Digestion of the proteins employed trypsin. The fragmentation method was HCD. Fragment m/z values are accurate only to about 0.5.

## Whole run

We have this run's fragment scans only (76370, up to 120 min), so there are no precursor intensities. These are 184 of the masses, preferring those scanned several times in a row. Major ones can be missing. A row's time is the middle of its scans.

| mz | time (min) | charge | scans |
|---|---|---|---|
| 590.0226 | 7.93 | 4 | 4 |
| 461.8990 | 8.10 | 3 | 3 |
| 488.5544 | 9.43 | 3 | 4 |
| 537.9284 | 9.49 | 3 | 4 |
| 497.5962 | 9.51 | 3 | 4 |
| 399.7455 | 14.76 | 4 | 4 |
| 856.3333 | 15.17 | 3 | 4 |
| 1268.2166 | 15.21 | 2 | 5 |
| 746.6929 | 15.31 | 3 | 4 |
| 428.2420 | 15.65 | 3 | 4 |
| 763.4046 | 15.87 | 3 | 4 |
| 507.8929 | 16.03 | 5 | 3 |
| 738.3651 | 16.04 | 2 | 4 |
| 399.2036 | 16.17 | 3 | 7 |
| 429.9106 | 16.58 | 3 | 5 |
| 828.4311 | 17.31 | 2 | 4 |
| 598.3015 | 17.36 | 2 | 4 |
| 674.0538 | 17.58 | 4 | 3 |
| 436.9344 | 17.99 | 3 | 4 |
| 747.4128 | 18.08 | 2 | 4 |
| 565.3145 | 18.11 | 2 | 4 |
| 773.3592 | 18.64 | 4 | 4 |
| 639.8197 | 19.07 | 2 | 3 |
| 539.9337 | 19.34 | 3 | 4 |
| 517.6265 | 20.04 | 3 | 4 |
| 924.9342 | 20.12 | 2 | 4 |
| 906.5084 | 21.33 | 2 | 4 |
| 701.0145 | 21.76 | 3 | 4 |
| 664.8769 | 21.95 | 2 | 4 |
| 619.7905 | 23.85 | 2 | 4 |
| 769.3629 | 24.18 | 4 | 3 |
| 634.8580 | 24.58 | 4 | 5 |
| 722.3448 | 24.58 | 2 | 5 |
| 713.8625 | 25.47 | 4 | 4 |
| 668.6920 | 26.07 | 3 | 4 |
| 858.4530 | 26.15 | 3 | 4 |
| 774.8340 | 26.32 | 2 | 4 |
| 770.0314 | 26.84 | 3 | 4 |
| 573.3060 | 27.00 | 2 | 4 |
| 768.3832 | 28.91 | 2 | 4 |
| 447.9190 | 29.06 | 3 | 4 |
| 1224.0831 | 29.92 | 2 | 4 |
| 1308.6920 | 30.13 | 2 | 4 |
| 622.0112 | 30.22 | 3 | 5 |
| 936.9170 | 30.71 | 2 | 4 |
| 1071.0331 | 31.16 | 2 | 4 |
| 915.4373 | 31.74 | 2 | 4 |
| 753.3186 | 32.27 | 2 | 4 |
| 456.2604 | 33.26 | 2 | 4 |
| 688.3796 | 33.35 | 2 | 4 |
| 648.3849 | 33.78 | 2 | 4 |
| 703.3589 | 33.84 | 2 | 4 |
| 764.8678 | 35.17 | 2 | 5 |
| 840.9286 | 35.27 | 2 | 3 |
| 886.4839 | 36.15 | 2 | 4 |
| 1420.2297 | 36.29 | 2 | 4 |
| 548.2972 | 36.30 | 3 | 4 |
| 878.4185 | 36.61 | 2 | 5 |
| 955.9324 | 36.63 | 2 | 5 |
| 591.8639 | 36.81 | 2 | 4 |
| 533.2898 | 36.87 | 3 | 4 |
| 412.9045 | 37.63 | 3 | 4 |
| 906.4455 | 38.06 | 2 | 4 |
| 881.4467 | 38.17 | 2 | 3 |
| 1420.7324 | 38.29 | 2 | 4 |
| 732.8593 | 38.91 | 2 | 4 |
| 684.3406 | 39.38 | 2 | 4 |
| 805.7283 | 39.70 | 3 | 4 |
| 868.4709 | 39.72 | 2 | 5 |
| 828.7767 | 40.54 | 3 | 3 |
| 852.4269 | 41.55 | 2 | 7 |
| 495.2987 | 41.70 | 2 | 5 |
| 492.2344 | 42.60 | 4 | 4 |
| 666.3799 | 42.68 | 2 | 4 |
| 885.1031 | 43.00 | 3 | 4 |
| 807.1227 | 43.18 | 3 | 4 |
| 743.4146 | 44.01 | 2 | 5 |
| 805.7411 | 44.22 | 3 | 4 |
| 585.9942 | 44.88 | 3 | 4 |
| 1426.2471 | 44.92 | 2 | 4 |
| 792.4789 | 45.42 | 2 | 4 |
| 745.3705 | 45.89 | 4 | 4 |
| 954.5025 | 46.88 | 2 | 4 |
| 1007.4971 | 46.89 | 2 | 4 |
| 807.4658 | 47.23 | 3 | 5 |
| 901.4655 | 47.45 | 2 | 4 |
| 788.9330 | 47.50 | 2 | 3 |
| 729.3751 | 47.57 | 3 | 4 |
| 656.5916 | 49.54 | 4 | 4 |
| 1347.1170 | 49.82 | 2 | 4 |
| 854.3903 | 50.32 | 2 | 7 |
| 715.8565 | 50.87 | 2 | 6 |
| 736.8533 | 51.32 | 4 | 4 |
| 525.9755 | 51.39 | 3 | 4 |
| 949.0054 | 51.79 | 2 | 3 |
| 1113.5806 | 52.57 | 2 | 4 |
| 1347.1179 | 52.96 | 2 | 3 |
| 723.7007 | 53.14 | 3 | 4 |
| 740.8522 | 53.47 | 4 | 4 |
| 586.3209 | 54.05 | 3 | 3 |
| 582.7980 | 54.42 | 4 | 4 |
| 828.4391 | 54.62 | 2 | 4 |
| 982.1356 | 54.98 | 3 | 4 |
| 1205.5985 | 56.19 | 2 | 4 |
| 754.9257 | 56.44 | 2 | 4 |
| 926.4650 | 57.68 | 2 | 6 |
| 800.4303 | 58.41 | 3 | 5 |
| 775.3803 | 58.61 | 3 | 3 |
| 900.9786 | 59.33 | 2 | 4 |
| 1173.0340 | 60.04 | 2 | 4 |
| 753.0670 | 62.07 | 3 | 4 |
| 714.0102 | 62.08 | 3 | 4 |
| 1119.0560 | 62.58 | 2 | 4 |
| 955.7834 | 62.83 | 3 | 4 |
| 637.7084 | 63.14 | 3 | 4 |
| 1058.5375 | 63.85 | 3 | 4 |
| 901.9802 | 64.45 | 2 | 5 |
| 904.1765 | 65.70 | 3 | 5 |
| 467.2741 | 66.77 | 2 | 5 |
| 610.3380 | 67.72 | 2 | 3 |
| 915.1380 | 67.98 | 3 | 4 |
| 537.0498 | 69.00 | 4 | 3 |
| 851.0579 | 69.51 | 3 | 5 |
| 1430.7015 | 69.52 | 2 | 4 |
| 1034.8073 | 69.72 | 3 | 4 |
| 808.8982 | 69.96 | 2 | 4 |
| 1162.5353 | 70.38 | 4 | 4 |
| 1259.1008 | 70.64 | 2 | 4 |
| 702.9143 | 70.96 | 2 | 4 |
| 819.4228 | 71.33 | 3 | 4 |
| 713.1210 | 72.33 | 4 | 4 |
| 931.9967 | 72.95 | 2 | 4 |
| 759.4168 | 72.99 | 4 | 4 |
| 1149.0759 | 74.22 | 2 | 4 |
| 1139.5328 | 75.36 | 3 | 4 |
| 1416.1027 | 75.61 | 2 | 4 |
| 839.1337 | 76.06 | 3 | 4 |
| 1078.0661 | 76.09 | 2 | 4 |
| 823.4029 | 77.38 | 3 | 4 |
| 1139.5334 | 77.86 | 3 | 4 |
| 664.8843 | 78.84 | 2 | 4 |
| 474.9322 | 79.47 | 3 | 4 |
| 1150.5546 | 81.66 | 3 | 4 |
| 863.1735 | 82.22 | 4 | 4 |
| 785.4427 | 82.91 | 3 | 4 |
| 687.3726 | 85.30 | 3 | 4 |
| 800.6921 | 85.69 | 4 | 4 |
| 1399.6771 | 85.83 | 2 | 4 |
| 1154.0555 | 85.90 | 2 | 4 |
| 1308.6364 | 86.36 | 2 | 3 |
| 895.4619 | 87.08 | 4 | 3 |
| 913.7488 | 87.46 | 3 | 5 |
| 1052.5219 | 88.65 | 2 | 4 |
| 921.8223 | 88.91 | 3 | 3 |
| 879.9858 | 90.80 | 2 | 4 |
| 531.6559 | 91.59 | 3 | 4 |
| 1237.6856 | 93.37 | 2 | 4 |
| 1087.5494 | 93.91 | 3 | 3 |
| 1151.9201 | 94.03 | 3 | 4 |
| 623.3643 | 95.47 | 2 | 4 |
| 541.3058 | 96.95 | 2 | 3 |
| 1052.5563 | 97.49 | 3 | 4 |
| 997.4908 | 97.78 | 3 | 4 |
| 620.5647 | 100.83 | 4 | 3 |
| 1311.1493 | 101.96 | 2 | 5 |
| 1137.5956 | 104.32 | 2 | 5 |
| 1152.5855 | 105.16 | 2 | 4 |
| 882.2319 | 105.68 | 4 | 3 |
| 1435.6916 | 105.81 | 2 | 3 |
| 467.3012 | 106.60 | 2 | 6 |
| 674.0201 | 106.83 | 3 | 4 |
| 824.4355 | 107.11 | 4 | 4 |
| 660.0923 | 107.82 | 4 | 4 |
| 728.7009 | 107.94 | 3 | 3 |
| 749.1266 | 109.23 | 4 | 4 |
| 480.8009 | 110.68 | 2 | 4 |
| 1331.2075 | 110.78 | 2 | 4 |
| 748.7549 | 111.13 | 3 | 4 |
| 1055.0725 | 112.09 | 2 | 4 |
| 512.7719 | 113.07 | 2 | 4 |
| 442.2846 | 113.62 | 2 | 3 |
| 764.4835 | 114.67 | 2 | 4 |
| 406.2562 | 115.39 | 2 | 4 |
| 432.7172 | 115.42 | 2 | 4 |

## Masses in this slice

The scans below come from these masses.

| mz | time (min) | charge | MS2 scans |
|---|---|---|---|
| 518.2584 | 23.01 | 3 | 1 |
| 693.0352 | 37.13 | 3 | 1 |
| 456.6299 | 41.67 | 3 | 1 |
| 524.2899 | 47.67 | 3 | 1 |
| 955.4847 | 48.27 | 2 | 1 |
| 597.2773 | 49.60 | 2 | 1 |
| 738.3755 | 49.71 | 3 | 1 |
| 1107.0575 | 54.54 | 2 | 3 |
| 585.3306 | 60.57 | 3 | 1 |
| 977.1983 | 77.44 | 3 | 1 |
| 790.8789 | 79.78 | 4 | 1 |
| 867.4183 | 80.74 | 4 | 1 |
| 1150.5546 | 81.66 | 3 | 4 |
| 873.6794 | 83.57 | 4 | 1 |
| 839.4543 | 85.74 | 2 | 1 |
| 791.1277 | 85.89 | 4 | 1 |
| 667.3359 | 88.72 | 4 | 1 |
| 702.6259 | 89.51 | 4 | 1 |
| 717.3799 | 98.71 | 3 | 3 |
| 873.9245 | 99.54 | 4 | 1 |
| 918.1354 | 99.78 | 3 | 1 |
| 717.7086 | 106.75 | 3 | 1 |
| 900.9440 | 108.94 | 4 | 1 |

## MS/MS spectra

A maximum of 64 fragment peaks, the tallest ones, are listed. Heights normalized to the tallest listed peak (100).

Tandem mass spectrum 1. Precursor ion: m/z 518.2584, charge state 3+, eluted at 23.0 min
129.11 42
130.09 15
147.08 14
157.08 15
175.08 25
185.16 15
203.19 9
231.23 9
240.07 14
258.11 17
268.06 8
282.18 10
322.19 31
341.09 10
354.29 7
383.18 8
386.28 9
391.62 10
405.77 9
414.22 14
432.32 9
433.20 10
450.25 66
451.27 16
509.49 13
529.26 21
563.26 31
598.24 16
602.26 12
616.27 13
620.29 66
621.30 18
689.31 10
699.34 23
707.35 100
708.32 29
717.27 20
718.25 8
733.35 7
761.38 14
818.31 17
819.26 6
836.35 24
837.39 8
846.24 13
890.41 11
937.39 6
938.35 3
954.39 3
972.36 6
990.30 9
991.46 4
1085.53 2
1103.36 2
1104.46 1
Possible peptides:
1) KEGVN(+0.98)STESGLQFR - 98%
Assigned peaks:
  175.08 y1
  322.19 y2
  450.25 y3
  563.26 y4
  282.18 y4(2+)
  620.29 y5
  707.35 y6
  354.29 y6(2+)
  836.35 y7
  937.39 y8
  258.11 b2
  414.22 b4
  529.26 b5
  717.27 b7
  846.24 b8
  990.30 b10
  1103.36 b11
  157.08 y1-H2O
  433.20 y3-NH3
  602.26 y5-H2O
  240.07 b2-H2O
  598.24 b6-H2O
  699.34 b7-H2O
  972.36 b10-H2O
  1085.53 b11-H2O
  616.27 b6 or b12(2+)
  451.27 y3+i
  621.30 y5+i
  708.32 y6+i
  718.25 b7+i
  837.39 y7+i
  938.35 y8+i
  991.46 b10+i
  1104.46 b11+i

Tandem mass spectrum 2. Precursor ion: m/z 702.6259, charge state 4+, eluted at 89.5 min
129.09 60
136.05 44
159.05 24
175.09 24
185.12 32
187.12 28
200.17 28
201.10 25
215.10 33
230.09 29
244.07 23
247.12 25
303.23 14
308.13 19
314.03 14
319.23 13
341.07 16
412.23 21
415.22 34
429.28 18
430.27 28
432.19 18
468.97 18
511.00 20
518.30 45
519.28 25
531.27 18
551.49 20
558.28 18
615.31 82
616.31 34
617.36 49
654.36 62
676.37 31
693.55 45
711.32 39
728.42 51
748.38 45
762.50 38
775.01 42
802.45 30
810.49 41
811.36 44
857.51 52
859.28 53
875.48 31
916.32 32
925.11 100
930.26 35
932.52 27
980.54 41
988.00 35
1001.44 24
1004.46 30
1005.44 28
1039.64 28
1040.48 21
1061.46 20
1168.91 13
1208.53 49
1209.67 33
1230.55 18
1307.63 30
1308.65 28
Possible peptides:
1) KAMVQGITQNNAQITFEALMSNLRK at M+1 - 95%
Assigned peaks:
  303.23 y2
  617.36 y5
  748.38 y6
  932.52 y8
  1061.46 y9
  531.27 y9(2+)
  1208.53 y10
  811.36 y14(2+)
  200.17 b2
  430.27 b4
  558.28 b5
  615.31 b6
  308.13 b6(2+)
  728.42 b7
  415.22 b8(2+)
  129.09 y1-H2O
  412.23 b4-H2O
  616.31 b6+i
  1209.67 y10+i

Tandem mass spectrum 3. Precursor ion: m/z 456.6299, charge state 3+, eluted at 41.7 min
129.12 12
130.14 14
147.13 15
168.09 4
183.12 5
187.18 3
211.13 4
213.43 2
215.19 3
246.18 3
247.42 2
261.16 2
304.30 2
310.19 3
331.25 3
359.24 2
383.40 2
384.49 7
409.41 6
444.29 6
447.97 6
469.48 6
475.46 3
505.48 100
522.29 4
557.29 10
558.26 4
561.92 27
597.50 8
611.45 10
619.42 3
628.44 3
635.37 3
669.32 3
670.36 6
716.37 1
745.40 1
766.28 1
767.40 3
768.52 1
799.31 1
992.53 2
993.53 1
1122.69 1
Possible peptides:
1) LRRLLLEDLVK - 99%
Assigned peaks:
  147.13 y1
  246.18 y2
  359.24 y3
  716.37 y6
  447.97 b7(2+)
  505.48 b8(2+)
  1122.69 b9
  561.92 b9(2+)
  611.45 b10(2+)
  129.12 y1-H2O
  130.14 y1-NH3
  409.41 b3-NH3
  522.29 b4-NH3

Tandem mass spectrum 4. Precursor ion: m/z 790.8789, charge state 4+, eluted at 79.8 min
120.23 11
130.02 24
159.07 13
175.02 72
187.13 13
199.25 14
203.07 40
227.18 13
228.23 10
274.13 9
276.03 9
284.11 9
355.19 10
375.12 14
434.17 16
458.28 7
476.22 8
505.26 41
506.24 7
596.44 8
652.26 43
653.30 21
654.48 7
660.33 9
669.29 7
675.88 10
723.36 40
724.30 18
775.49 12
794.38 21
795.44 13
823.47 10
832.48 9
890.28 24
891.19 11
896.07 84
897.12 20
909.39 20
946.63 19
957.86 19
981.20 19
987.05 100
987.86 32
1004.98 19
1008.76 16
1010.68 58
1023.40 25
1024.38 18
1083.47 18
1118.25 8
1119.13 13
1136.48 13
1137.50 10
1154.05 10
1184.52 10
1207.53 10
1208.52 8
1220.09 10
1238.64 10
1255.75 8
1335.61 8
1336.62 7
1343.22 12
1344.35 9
Possible peptides:
1) MASGEPLNDDDRKPWLQALNDAAFAMQR - 99%
Assigned peaks:
  434.17 y3
  505.26 y4
  652.26 y5
  723.36 y6
  794.38 y7
  909.39 y8
  1023.40 y9
  1136.48 y10
  1207.53 y11
  1335.61 y12
  1008.76 y17(2+)
  1343.22 y23(2+)
  896.07 y23(3+)
  957.86 y25(3+)
  987.05 y26(3+)
  1010.68 y27(3+)
  203.07 b2
  476.22 b5
  675.88 b18(3+)
  1184.52 b21(2+)
  669.29 b7-NH3
  175.02 y1 or a2
  159.07 immonium W
  506.24 y4+i
  653.30 y5+i
  724.30 y6+i
  795.44 y7+i
  1024.38 y9+i
  1137.50 y10+i
  1208.52 y11+i
  1336.62 y12+i

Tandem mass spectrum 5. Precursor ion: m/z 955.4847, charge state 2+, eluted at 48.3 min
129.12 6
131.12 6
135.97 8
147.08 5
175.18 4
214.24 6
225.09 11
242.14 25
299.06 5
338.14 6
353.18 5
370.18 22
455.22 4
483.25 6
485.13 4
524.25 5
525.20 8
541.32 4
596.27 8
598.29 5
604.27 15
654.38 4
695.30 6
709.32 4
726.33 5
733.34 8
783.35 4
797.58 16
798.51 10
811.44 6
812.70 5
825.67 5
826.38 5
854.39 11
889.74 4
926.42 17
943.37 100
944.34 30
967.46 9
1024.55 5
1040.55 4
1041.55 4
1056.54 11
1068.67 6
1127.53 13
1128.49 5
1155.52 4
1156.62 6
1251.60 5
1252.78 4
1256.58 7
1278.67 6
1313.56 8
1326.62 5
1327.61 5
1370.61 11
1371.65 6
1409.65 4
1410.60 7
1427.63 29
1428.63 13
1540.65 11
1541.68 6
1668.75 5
Possible peptides:
1) LQQLGGGEAIPLEGREEN - 99%
Assigned peaks:
  604.27 y5
  733.34 y6
  943.37 y8
  1056.54 y9
  1127.53 y10
  1256.58 y11
  1313.56 y12
  1370.61 y13
  1427.63 y14
  1540.65 y15
  1668.75 y16
  242.14 b2
  370.18 b3
  483.25 b4
  654.38 b7
  783.35 b8
  854.39 b9
  967.46 b10
  926.42 y8-NH3
  1409.65 y14-H2O
  1410.60 y14-NH3
  225.09 b2-NH3
  353.18 b3-NH3
  214.24 a2
  455.22 a4
  1278.67 a13
  944.34 y8+i
  1128.49 y10+i
  1371.65 y13+i
  1428.63 y14+i
  1541.68 y15+i

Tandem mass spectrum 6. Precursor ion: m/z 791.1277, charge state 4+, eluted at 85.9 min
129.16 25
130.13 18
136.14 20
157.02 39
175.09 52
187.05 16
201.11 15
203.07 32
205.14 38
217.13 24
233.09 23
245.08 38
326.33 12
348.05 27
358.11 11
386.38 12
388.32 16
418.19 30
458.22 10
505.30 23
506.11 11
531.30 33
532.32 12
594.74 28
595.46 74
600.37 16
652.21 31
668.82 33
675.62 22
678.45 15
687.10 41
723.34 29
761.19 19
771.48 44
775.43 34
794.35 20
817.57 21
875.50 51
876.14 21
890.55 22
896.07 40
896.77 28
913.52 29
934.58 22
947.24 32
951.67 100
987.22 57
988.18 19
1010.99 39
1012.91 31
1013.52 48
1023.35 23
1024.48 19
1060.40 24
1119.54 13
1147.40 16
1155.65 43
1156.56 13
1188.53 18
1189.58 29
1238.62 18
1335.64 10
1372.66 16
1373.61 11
Possible peptides:
1) MASGEPLNDDDRKPWLQALN(+0.98)DAAFAMQR - 25%
2) MASGEPLNDDDRKPWLQALNDAAFAMQR at M+1 - 25%
3) MASGEPLNDDDRKPWLQ(+0.98)ALNDAAFAMQR - 15%
4) MASGEPLN(+0.98)DDDRKPWLQALNDAAFAMQR - 15%
Assigned peaks (first sequence):
  175.09 y1
  505.30 y4
  652.21 y5
  723.34 y6
  794.35 y7
  668.82 y12(2+)
  1238.62 y21(2+)
  896.07 y23(3+)
  987.22 y26(3+)
  1010.99 y27(3+)
  203.07 b2
  913.52 b16(2+)
  1012.91 b18(2+)
  157.02 y1-H2O
  1119.54 y10-H2O
  458.22 b5-H2O or b9(2+)

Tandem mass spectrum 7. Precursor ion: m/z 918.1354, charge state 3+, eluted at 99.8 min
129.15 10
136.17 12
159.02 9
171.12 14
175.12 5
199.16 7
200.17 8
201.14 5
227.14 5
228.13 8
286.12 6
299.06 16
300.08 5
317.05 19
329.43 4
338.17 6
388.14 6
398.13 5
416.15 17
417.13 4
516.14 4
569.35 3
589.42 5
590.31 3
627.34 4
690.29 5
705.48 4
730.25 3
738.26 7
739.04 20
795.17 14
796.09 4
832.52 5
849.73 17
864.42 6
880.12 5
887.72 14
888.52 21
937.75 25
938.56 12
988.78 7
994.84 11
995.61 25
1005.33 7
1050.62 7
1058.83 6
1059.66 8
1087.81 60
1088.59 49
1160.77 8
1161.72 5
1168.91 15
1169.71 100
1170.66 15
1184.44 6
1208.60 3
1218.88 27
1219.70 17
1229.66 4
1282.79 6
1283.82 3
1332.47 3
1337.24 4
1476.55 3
Possible peptides:
1) STQVYGQDVWLPAETLDLIREYR - 99%
Assigned peaks:
  175.12 y1
  338.17 y2
  738.26 y12(2+)
  795.17 y13(2+)
  887.72 y14(2+)
  937.75 y15(2+)
  994.84 y16(2+)
  1087.81 y18(2+)
  1168.91 y19(2+)
  1218.88 y20(2+)
  1282.79 y21(2+)
  317.05 b3
  416.15 b4
  171.12 b2-H2O
  299.06 b3-H2O
  398.13 b4-H2O
  388.14 a4
  136.17 immonium Y
  159.02 immonium W
  417.13 b4+i

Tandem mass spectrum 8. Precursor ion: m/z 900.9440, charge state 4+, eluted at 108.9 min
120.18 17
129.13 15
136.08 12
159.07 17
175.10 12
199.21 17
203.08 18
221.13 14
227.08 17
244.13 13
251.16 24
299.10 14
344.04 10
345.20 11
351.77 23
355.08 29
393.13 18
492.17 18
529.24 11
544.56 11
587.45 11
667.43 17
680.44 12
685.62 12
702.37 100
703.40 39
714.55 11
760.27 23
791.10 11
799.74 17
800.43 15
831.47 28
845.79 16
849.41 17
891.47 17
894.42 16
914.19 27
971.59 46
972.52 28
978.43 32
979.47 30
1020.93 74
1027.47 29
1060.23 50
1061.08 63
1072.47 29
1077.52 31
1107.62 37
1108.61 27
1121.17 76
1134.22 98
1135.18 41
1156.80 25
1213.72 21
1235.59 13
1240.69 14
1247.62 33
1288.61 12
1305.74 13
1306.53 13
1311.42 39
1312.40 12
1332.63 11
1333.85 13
Possible peptides:
1) WPAEYLPGIFNASLVDEVLDIHQRDAENTMR at M+1 - 90%
2) WPAEYLPGIFN(+0.98)ASLVDEVLDIHQRDAENTMR - 5%
The 1 Da shift has two readings: isotope or deamidation.
Assigned peaks (first sequence):
  175.10 y1
  849.41 y14(2+)
  971.59 y16(2+)
  1020.93 y17(2+)
  1077.52 y18(2+)
  1121.17 y19(2+)
  1156.80 y20(2+)
  1213.72 y21(2+)
  355.08 b3
  760.27 b6
  1027.47 b9
  1288.61 b11
  1240.69 b22(2+)
  914.19 y15(2+) or b8
  120.18 immonium F
  136.08 immonium Y
  159.07 immonium W

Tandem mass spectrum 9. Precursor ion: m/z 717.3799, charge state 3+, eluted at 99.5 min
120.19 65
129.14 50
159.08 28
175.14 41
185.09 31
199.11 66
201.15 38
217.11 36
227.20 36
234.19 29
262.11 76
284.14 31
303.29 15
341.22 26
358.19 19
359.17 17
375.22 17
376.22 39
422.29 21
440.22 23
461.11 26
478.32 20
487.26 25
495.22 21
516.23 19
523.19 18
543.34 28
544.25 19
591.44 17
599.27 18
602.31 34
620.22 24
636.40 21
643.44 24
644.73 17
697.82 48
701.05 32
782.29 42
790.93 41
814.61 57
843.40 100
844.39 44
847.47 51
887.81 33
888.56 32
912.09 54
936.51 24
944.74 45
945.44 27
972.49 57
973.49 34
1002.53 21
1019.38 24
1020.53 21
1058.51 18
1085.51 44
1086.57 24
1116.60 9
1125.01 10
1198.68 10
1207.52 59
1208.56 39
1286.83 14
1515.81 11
Possible peptides:
1) FNNFINDSLLEGAIDALKR - 99%
Assigned peaks:
  175.14 y1
  303.29 y2
  487.26 y4
  602.31 y5
  843.40 y8
  422.29 y8(2+)
  972.49 y9
  1085.51 y10
  1198.68 y11
  643.44 y12(2+)
  701.05 y13(2+)
  814.61 y15(2+)
  887.81 y16(2+)
  944.74 y17(2+)
  1002.53 y18(2+)
  262.11 b2
  376.22 b3
  523.19 b4
  636.40 b5
  234.19 a2
  495.22 a4
  358.19 b3-H2O or y6(2+)
  543.34 y10(2+) or y15(3+)
  120.19 immonium F
  844.39 y8+i
  973.49 y9+i
  1086.57 y10+i

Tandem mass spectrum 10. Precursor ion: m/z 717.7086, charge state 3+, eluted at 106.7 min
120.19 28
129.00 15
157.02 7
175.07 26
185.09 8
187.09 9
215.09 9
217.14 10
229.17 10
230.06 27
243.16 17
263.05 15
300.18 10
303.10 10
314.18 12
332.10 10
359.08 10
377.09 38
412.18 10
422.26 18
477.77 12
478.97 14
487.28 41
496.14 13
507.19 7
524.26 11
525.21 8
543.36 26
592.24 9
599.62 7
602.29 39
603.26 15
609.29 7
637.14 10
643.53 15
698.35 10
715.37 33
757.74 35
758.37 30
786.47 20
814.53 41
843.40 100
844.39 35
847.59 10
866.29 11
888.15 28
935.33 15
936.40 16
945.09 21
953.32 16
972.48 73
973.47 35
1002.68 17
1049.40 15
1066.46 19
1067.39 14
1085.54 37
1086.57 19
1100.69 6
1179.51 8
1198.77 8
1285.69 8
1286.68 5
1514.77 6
Relative to scan 9, this peptide measures about 0.99 Da heavier. The peaks in common include scan 9's y9, y10, y11, y12(2+), y15(2+), y16(2+), y17(2+) and y18(2+).
Possible peptides:
1) FN(+0.98)NFINDSLLEGAIDALKR - 98%
Assigned peaks:
  175.07 y1
  303.10 y2
  487.28 y4
  602.29 y5
  715.37 y6
  786.47 y7
  843.40 y8
  422.26 y8(2+)
  972.48 y9
  1085.54 y10
  1198.77 y11
  599.62 y11(2+)
  1285.69 y12
  643.53 y12(2+)
  1514.77 y14
  757.74 y14(2+)
  814.53 y15(2+)
  888.15 y16(2+)
  592.24 y16(3+)
  945.09 y17(2+)
  1002.68 y18(2+)
  263.05 b2
  377.09 b3
  524.26 b4
  637.14 b5
  866.29 b7
  953.32 b8
  1066.46 b9
  1179.51 b10
  157.02 y1-H2O
  698.35 y6-NH3
  359.08 b3-H2O
  507.19 b4-NH3
  935.33 b8-H2O
  1049.40 b9-NH3
  496.14 a4
  609.29 a5
  543.36 y10(2+) or y15(3+)
  603.26 y5+i
  844.39 y8+i
  973.47 y9+i
  1067.39 b9+i
  1086.57 y10+i
  1286.68 y12+i

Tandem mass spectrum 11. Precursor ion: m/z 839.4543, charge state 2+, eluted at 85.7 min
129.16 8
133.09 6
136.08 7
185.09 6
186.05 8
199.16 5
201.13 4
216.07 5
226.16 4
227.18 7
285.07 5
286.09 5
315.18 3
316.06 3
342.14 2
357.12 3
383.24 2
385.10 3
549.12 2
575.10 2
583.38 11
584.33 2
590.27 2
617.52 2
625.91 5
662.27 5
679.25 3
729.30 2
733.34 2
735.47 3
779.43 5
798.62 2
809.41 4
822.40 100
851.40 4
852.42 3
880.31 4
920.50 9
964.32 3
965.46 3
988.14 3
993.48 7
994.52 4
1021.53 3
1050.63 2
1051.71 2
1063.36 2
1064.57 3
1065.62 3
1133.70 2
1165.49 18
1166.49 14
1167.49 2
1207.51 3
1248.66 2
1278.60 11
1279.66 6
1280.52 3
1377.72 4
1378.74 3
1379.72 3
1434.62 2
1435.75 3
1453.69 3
Possible peptides:
1) TNVPHIFAIGDIVGQP - 99%
Assigned peaks:
  216.07 b2
  315.18 b3
  549.12 b5
  662.27 b6
  809.41 b7
  880.31 b8
  993.48 b9
  1050.63 b10
  1165.49 b11
  583.38 b11(2+)
  1278.60 b12
  1377.72 b13
  1434.62 b14
  851.40 y9-H2O
  1248.66 y12-H2O
  994.52 b9+i
  1166.49 b11+i
  1279.66 b12+i
  1378.74 b13+i

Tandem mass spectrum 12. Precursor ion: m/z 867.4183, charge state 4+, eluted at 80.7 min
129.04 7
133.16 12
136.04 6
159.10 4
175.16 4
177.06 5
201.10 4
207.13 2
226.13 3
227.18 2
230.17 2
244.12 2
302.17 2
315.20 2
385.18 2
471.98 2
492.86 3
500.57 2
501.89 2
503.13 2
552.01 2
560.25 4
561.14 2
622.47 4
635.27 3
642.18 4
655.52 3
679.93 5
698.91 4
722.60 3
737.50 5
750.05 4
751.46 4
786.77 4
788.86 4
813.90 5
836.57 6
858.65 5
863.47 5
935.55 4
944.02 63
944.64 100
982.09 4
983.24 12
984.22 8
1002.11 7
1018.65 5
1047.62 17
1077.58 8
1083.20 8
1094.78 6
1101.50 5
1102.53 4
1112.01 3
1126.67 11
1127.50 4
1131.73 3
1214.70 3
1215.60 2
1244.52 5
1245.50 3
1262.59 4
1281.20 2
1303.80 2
Possible peptides:
1) ESWQDKVEVLSAGADDYVTKPFHIEEVM(+15.99)AR at M+1 - 40%
2) ESWQ(+0.98)DKVEVLSAGADDYVTKPFHIEEVM(+15.99)AR - 30%
The 1 Da shift has two readings: isotope or deamidation.
Assigned peaks (first sequence):
  175.16 y1
  863.47 y7
  1244.52 y10
  983.24 y16(2+)
  1083.20 y19(2+)
  1126.67 y20(2+)
  1101.50 b9
  1214.70 b10
  385.18 b3-H2O
  1047.62 b19(2+) or y18(2+)
  136.04 immonium Y
  159.10 immonium W
  1102.53 b9+i
  1215.60 b10+i
  1245.50 y10+i

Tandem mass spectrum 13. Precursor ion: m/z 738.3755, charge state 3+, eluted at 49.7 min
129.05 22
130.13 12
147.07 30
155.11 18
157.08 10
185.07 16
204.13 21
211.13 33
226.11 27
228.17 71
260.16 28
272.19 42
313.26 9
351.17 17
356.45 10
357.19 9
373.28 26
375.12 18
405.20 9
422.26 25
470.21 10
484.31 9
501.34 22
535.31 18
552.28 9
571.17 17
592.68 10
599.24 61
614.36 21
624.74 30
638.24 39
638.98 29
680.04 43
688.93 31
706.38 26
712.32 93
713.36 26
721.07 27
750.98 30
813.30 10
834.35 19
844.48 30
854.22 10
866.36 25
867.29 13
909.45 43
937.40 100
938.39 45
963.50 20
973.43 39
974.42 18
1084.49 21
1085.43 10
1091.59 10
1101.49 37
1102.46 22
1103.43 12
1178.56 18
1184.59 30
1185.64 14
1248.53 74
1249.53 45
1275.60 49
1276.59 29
Possible peptides:
1) RQANELPGAPSQEEAVIAFGK at M+1 - 80%
Assigned peaks:
  147.07 y1
  204.13 y2
  351.17 y3
  422.26 y4
  535.31 y5
  834.35 y8
  963.50 y9
  1091.59 y10
  1178.56 y11
  1275.60 y12
  638.24 y12(2+)
  750.98 y15(2+)
  470.21 b4
  599.24 b5
  712.32 b6
  357.19 b6(2+)
  866.36 b8
  937.40 b9
  552.28 b11-H2O(2+)
  909.45 a9
  129.05 a1 or y1-H2O
  405.20 y4-NH3 or b7(2+)
  713.36 b6+i
  867.29 b8+i
  938.39 b9+i
  1276.59 y12+i

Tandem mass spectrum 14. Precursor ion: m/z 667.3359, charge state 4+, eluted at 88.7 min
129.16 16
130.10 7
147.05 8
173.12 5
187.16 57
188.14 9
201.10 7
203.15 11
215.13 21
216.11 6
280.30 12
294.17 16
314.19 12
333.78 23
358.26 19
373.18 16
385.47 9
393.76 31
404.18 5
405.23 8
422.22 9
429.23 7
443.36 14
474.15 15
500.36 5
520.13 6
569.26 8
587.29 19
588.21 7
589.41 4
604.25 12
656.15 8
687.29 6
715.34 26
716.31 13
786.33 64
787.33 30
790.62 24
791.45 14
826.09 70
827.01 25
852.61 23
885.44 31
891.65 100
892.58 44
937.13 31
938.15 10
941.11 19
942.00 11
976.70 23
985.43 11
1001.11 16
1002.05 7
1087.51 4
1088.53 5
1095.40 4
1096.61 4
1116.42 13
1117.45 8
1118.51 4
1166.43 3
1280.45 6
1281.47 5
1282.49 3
Possible peptides:
1) SRDDLQAVMAMVRGGDLGQPFQFK - 99%
Assigned peaks:
  147.05 y1
  294.17 y2
  422.22 y3
  333.78 y5(2+)
  790.62 y14(2+)
  826.09 y15(2+)
  891.65 y16(2+)
  941.11 y17(2+)
  976.70 y18(2+)
  474.15 b4
  587.29 b5
  715.34 b6
  358.26 b6(2+)
  786.33 b7
  393.76 b7(2+)
  885.44 b8
  443.36 b8(2+)
  1087.51 b10
  937.13 b18(2+)
  1001.11 b19(2+)
  129.16 y1-H2O
  404.18 y3-H2O
  405.23 y3-NH3
  687.29 a6
  588.21 b5+i
  716.31 b6+i
  787.33 b7+i

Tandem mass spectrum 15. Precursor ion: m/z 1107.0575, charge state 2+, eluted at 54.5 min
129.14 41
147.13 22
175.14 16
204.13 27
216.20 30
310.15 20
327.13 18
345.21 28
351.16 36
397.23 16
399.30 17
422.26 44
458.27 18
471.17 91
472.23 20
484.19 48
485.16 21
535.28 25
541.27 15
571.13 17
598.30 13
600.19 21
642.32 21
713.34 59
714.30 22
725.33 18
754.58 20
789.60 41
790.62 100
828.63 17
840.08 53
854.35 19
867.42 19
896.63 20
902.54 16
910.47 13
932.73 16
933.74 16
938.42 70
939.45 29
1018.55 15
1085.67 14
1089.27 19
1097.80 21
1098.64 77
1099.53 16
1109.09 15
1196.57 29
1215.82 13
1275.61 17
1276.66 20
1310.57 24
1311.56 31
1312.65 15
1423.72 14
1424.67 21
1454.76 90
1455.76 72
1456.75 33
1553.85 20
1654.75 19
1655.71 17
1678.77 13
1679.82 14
Possible peptides:
1) RQAN(+0.98)ELPGAPSQEEAVIAFGK - 70%
2) RQ(+0.98)ANELPGAPSQEEAVIAFGK - 15%
The site of the modification is ambiguous.
Assigned peaks (first sequence):
  147.13 y1
  204.13 y2
  351.16 y3
  422.26 y4
  535.28 y5
  1275.61 y12
  471.17 b4
  600.19 b5
  713.34 b6
  867.42 b8
  938.42 b9
  790.62 b15(2+)
  1678.77 b16
  840.08 b16(2+)
  896.63 b17(2+)
  1018.55 b10-NH3
  129.14 a1
  910.47 a9
  472.23 b4+i
  714.30 b6+i
  939.45 b9+i
  1679.82 b16+i

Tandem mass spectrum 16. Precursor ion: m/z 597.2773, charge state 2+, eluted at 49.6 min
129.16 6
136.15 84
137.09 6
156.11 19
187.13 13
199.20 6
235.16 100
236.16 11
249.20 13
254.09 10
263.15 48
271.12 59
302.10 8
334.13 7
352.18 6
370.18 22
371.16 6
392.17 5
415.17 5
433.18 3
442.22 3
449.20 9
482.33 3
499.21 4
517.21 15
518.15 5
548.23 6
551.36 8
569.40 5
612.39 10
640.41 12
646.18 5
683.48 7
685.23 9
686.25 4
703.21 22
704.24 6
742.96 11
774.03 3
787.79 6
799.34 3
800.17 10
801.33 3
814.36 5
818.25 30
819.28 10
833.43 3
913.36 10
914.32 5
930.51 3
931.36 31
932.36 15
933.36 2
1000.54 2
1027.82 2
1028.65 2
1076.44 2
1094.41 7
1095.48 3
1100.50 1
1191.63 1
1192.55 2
Possible peptides:
1) VYLDGEFVN(+0.98)H - 99%
Assigned peaks:
  156.11 y1
  271.12 y2
  370.18 y3
  517.21 y4
  646.18 y5
  703.21 y6
  818.25 y7
  931.36 y8
  1094.41 y9
  263.15 b2
  548.23 b5
  254.09 y2-NH3
  499.21 y4-H2O
  685.23 y6-H2O
  913.36 y8-H2O
  1076.44 y9-H2O
  235.16 a2
  136.15 immonium Y
  371.16 y3+i
  518.15 y4+i
  704.24 y6+i
  819.28 y7+i
  932.36 y8+i
  1095.48 y9+i

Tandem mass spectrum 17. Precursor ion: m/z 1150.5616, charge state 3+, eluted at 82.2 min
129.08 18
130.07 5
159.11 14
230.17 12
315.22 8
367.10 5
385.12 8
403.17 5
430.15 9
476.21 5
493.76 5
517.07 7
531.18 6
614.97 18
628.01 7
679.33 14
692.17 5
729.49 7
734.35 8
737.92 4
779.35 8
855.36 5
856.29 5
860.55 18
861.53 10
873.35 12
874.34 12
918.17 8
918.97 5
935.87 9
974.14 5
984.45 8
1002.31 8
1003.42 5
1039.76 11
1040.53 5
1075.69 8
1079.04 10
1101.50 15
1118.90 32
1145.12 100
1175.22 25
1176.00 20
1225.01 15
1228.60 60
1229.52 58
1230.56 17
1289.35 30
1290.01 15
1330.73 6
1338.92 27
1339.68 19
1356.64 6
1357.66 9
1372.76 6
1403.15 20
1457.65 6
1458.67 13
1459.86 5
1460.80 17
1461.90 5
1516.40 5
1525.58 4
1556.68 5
Possible peptides:
1) ESWQDKVEVLSAGADDYVTKPFHIEEVMAR - 99%
Assigned peaks:
  476.21 y4
  734.35 y6
  984.45 y8
  1228.60 y10
  614.97 y10(2+)
  1356.64 y11
  679.33 y11(2+)
  1457.65 y12
  729.49 y12(2+)
  1556.68 y13
  860.55 y14(2+)
  918.17 y15(2+)
  1039.76 y18(2+)
  1118.90 y20(2+)
  1175.22 y21(2+)
  1289.35 y23(2+)
  1338.92 y24(2+)
  1403.15 y25(2+)
  935.87 y25(3+)
  974.14 y26(3+)
  403.17 b3
  531.18 b4
  873.35 b7
  1101.50 b9
  1372.76 b12
  385.12 b3-H2O
  855.36 b7-H2O
  159.11 immonium W
  1229.52 y10+i

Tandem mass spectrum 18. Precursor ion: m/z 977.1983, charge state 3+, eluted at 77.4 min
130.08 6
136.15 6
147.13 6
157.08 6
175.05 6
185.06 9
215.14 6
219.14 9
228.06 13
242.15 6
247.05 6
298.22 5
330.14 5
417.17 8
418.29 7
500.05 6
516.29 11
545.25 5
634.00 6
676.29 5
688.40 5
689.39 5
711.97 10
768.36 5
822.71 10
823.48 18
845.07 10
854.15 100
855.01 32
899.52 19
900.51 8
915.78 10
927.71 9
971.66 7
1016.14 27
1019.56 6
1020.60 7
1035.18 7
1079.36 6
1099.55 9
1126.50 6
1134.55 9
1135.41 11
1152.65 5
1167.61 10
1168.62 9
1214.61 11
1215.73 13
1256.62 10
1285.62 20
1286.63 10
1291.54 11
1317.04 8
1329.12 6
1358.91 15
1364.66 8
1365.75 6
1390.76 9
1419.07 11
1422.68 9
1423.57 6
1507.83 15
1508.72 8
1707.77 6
Possible peptides:
1) ALIMAPTRELAVQIHADAEPLAEATGLK - 99%
Assigned peaks:
  147.13 y1
  899.52 y9
  1099.55 y11
  1214.61 y12
  1285.62 y13
  1422.68 y14
  711.97 y14(2+)
  768.36 y15(2+)
  1215.73 y23(2+)
  1317.04 y25(2+)
  185.06 b2
  298.22 b3
  215.14 b4(2+)
  1167.61 b11
  634.00 b12(2+)
  1507.83 b14
  1016.14 b19(2+)
  1256.62 b24(2+)
  130.08 y1-NH3
  242.15 y2-H2O
  157.08 a2
  915.78 b17(2+) or y26(3+)
  1364.66 y26-NH3(2+) or y26-H2O(2+)
  900.51 y9+i
  1168.62 b11+i
  1286.63 y13+i
  1423.57 y14+i
  1508.72 b14+i

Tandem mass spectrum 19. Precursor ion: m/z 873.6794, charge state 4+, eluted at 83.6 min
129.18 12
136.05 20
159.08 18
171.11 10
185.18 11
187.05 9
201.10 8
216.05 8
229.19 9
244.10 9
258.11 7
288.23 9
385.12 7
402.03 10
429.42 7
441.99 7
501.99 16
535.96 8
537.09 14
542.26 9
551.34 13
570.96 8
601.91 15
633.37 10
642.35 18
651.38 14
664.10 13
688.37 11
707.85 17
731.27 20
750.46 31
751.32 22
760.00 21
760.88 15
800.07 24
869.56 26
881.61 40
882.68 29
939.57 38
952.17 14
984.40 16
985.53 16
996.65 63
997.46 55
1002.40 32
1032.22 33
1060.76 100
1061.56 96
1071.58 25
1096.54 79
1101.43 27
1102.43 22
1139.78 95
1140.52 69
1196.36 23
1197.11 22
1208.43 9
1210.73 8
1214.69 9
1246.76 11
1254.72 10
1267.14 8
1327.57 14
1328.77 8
Possible peptides:
1) ESWQDKVEVLSAGADDYVTK(+42.05)PFHIEEVMAR - 35%
Assigned peaks:
  984.40 y8
  750.46 y12(2+)
  881.61 y14(2+)
  996.65 y16(2+)
  1032.22 y17(2+)
  1060.76 y18(2+)
  1096.54 y19(2+)
  731.27 y19(3+)
  1139.78 y20(2+)
  1196.36 y21(2+)
  1002.40 b8
  501.99 b8(2+)
  1101.43 b9
  551.34 b9(2+)
  1214.69 b10
  651.38 b11(2+)
  1254.72 b22(2+)
  229.19 y2-NH3
  1210.73 y10-H2O
  385.12 b3-H2O
  985.53 b8-NH3
  869.56 p-H2O(4+)
  136.05 immonium Y
  159.08 immonium W
  1102.43 b9+i

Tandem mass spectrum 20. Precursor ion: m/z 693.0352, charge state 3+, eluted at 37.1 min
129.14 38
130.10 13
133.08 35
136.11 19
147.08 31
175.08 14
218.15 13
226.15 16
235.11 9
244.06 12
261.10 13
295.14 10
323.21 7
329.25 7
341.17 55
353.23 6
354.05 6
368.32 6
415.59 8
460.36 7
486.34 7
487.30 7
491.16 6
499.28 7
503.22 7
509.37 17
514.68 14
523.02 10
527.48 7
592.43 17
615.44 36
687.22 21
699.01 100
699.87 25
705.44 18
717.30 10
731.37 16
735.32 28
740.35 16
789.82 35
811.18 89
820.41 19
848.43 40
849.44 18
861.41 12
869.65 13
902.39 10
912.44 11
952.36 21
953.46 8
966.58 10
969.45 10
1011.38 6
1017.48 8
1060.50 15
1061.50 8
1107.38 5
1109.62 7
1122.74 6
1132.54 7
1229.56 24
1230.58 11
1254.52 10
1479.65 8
Possible peptides:
1) GGRYTVTLPDGTKVEELNK - 99%
Assigned peaks:
  147.08 y1
  261.10 y2
  503.22 y4
  731.37 y6
  1017.48 y9
  509.37 y9(2+)
  1132.54 y10
  1229.56 y11
  615.44 y11(2+)
  735.32 b7
  368.32 b7(2+)
  848.43 b8
  1060.50 b10
  129.14 y1-H2O
  244.06 y2-NH3
  486.34 y4-NH3
  717.30 b7-H2O
  820.41 a8
  687.22 p-H2O(3+)
  849.44 b8+i
  1061.50 b10+i
  1230.58 y11+i

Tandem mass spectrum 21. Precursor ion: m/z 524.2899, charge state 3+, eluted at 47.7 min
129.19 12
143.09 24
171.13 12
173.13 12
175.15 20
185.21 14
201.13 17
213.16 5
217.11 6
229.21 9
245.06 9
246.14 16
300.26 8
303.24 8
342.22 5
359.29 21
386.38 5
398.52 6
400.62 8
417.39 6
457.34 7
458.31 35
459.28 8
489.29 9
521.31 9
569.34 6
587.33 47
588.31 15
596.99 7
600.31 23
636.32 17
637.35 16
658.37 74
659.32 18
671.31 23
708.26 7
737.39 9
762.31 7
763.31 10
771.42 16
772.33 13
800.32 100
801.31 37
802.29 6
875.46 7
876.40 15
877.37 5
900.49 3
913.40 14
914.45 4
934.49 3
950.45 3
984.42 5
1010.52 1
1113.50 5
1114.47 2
Possible peptides:
1) SSPGQSNLNVEVLVK - 90%
Assigned peaks:
  246.14 y2
  359.29 y3
  458.31 y4
  587.33 y5
  800.32 y7
  400.62 y7(2+)
  913.40 y8
  175.15 b2
  658.37 b7
  771.42 b8
  386.38 b8(2+)
  984.42 b10
  1113.50 b11
  129.19 y1-H2O
  342.22 y3-NH3
  569.34 y5-H2O
  1010.52 y9-NH3
  229.21 y2-NH3 or b5(2+)
  459.28 y4+i
  588.31 y5+i
  659.32 b7+i
  801.31 y7+i
  914.45 y8+i
  1114.47 b11+i

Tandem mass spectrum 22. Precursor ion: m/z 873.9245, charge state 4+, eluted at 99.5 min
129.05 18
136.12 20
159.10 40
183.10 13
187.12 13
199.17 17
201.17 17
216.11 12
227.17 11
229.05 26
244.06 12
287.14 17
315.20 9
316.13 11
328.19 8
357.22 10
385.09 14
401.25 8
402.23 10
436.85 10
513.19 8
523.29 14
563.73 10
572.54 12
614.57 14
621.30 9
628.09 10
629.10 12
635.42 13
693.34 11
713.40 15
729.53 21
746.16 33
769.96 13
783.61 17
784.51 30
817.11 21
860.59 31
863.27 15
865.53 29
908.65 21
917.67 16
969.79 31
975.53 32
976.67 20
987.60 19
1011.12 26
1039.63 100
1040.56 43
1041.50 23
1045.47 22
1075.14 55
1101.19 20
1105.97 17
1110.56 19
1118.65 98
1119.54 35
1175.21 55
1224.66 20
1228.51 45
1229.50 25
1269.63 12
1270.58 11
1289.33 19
Possible peptides:
1) ESWQDK(+43.01)VEVLSAGADDYVTKPFHIEEVMAR - 40%
Assigned peaks:
  1228.51 y10
  729.53 y12(2+)
  860.59 y14(2+)
  975.53 y16(2+)
  1011.12 y17(2+)
  1039.63 y18(2+)
  1075.14 y19(2+)
  1118.65 y20(2+)
  746.16 y20(3+)
  1175.21 y21(2+)
  1224.66 y22(2+)
  1289.33 y23(2+)
  1045.47 b8
  523.29 b8(2+)
  229.05 y2-NH3
  385.09 b3-H2O
  513.19 b4-H2O
  628.09 b5-H2O
  629.10 b5-NH3 or b10(2+)
  817.11 b6 or y22(3+)
  136.12 immonium Y
  159.10 immonium W
  1229.50 y10+i

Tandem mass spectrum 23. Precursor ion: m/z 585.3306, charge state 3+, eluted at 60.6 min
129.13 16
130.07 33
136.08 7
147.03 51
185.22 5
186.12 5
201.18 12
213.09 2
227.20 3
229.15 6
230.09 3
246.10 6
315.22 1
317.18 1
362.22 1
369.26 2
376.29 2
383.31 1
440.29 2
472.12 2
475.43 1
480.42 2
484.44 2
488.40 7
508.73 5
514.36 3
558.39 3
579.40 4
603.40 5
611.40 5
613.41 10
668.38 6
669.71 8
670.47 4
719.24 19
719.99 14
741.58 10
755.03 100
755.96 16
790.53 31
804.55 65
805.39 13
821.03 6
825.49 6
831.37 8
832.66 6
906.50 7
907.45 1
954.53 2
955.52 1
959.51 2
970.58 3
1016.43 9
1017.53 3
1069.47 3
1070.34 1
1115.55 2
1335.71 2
Possible peptides:
1) VIRLEVN(+0.98)EDRIVAVQ - 98%
Assigned peaks:
  147.03 y1
  246.10 y2
  317.18 y3
  213.09 b2
  369.26 b3
  611.40 b5
  825.49 b7
  954.53 b8
  1069.47 b9
  613.41 b10(2+)
  669.71 b11(2+)
  719.24 b12(2+)
  755.03 b13(2+)
  804.55 b14(2+)
  129.13 y1-H2O
  130.07 y1-NH3
  229.15 y2-NH3
  668.38 y6-NH3
  579.40 p-H2O(3+)
  955.52 b8+i
  1070.34 b9+i

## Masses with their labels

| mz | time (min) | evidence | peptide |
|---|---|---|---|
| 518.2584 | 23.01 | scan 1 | KEGVN(+0.98)STESGLQFR |
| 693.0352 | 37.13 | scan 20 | GGRYTVTLPDGTKVEELNK |
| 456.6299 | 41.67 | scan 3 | LRRLLLEDLVK |
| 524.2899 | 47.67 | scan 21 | SSPGQSNLNVEVLVK |
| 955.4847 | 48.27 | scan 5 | LQQLGGGEAIPLEGREEN |
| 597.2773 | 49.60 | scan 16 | VYLDGEFVN(+0.98)H |
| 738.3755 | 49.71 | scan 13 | RQANELPGAPSQEEAVIAFGK at M+1 (uncertain) |
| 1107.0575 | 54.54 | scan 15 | RQAN(+0.98)ELPGAPSQEEAVIAFGK (site uncertain) |
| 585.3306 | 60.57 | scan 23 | VIRLEVN(+0.98)EDRIVAVQ |
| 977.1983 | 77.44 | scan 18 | ALIMAPTRELAVQIHADAEPLAEATGLK |
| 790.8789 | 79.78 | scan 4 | MASGEPLNDDDRKPWLQALNDAAFAMQR |
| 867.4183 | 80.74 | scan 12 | ESWQDKVEVLSAGADDYVTKPFHIEEVM(+15.99)AR at M+1 (only a guess) |
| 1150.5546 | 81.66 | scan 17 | ESWQDKVEVLSAGADDYVTKPFHIEEVMAR |
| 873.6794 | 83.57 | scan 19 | ESWQDKVEVLSAGADDYVTK(+42.05)PFHIEEVMAR (only a guess) |
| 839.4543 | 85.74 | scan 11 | TNVPHIFAIGDIVGQP |
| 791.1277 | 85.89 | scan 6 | MASGEPLNDDDRKPWLQALN(+0.98)DAAFAMQR (only a guess) |
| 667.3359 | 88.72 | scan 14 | SRDDLQAVMAMVRGGDLGQPFQFK |
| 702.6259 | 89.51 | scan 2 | KAMVQGITQNNAQITFEALMSNLRK at M+1 |
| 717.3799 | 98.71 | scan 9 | FNNFINDSLLEGAIDALKR |
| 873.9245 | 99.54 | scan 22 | ESWQDK(+43.01)VEVLSAGADDYVTKPFHIEEVMAR (only a guess) |
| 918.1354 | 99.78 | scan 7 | STQVYGQDVWLPAETLDLIREYR |
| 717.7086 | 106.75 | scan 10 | FN(+0.98)NFINDSLLEGAIDALKR |
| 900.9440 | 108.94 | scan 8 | WPAEYLPGIFNASLVDEVLDIHQRDAENTMR at M+1 |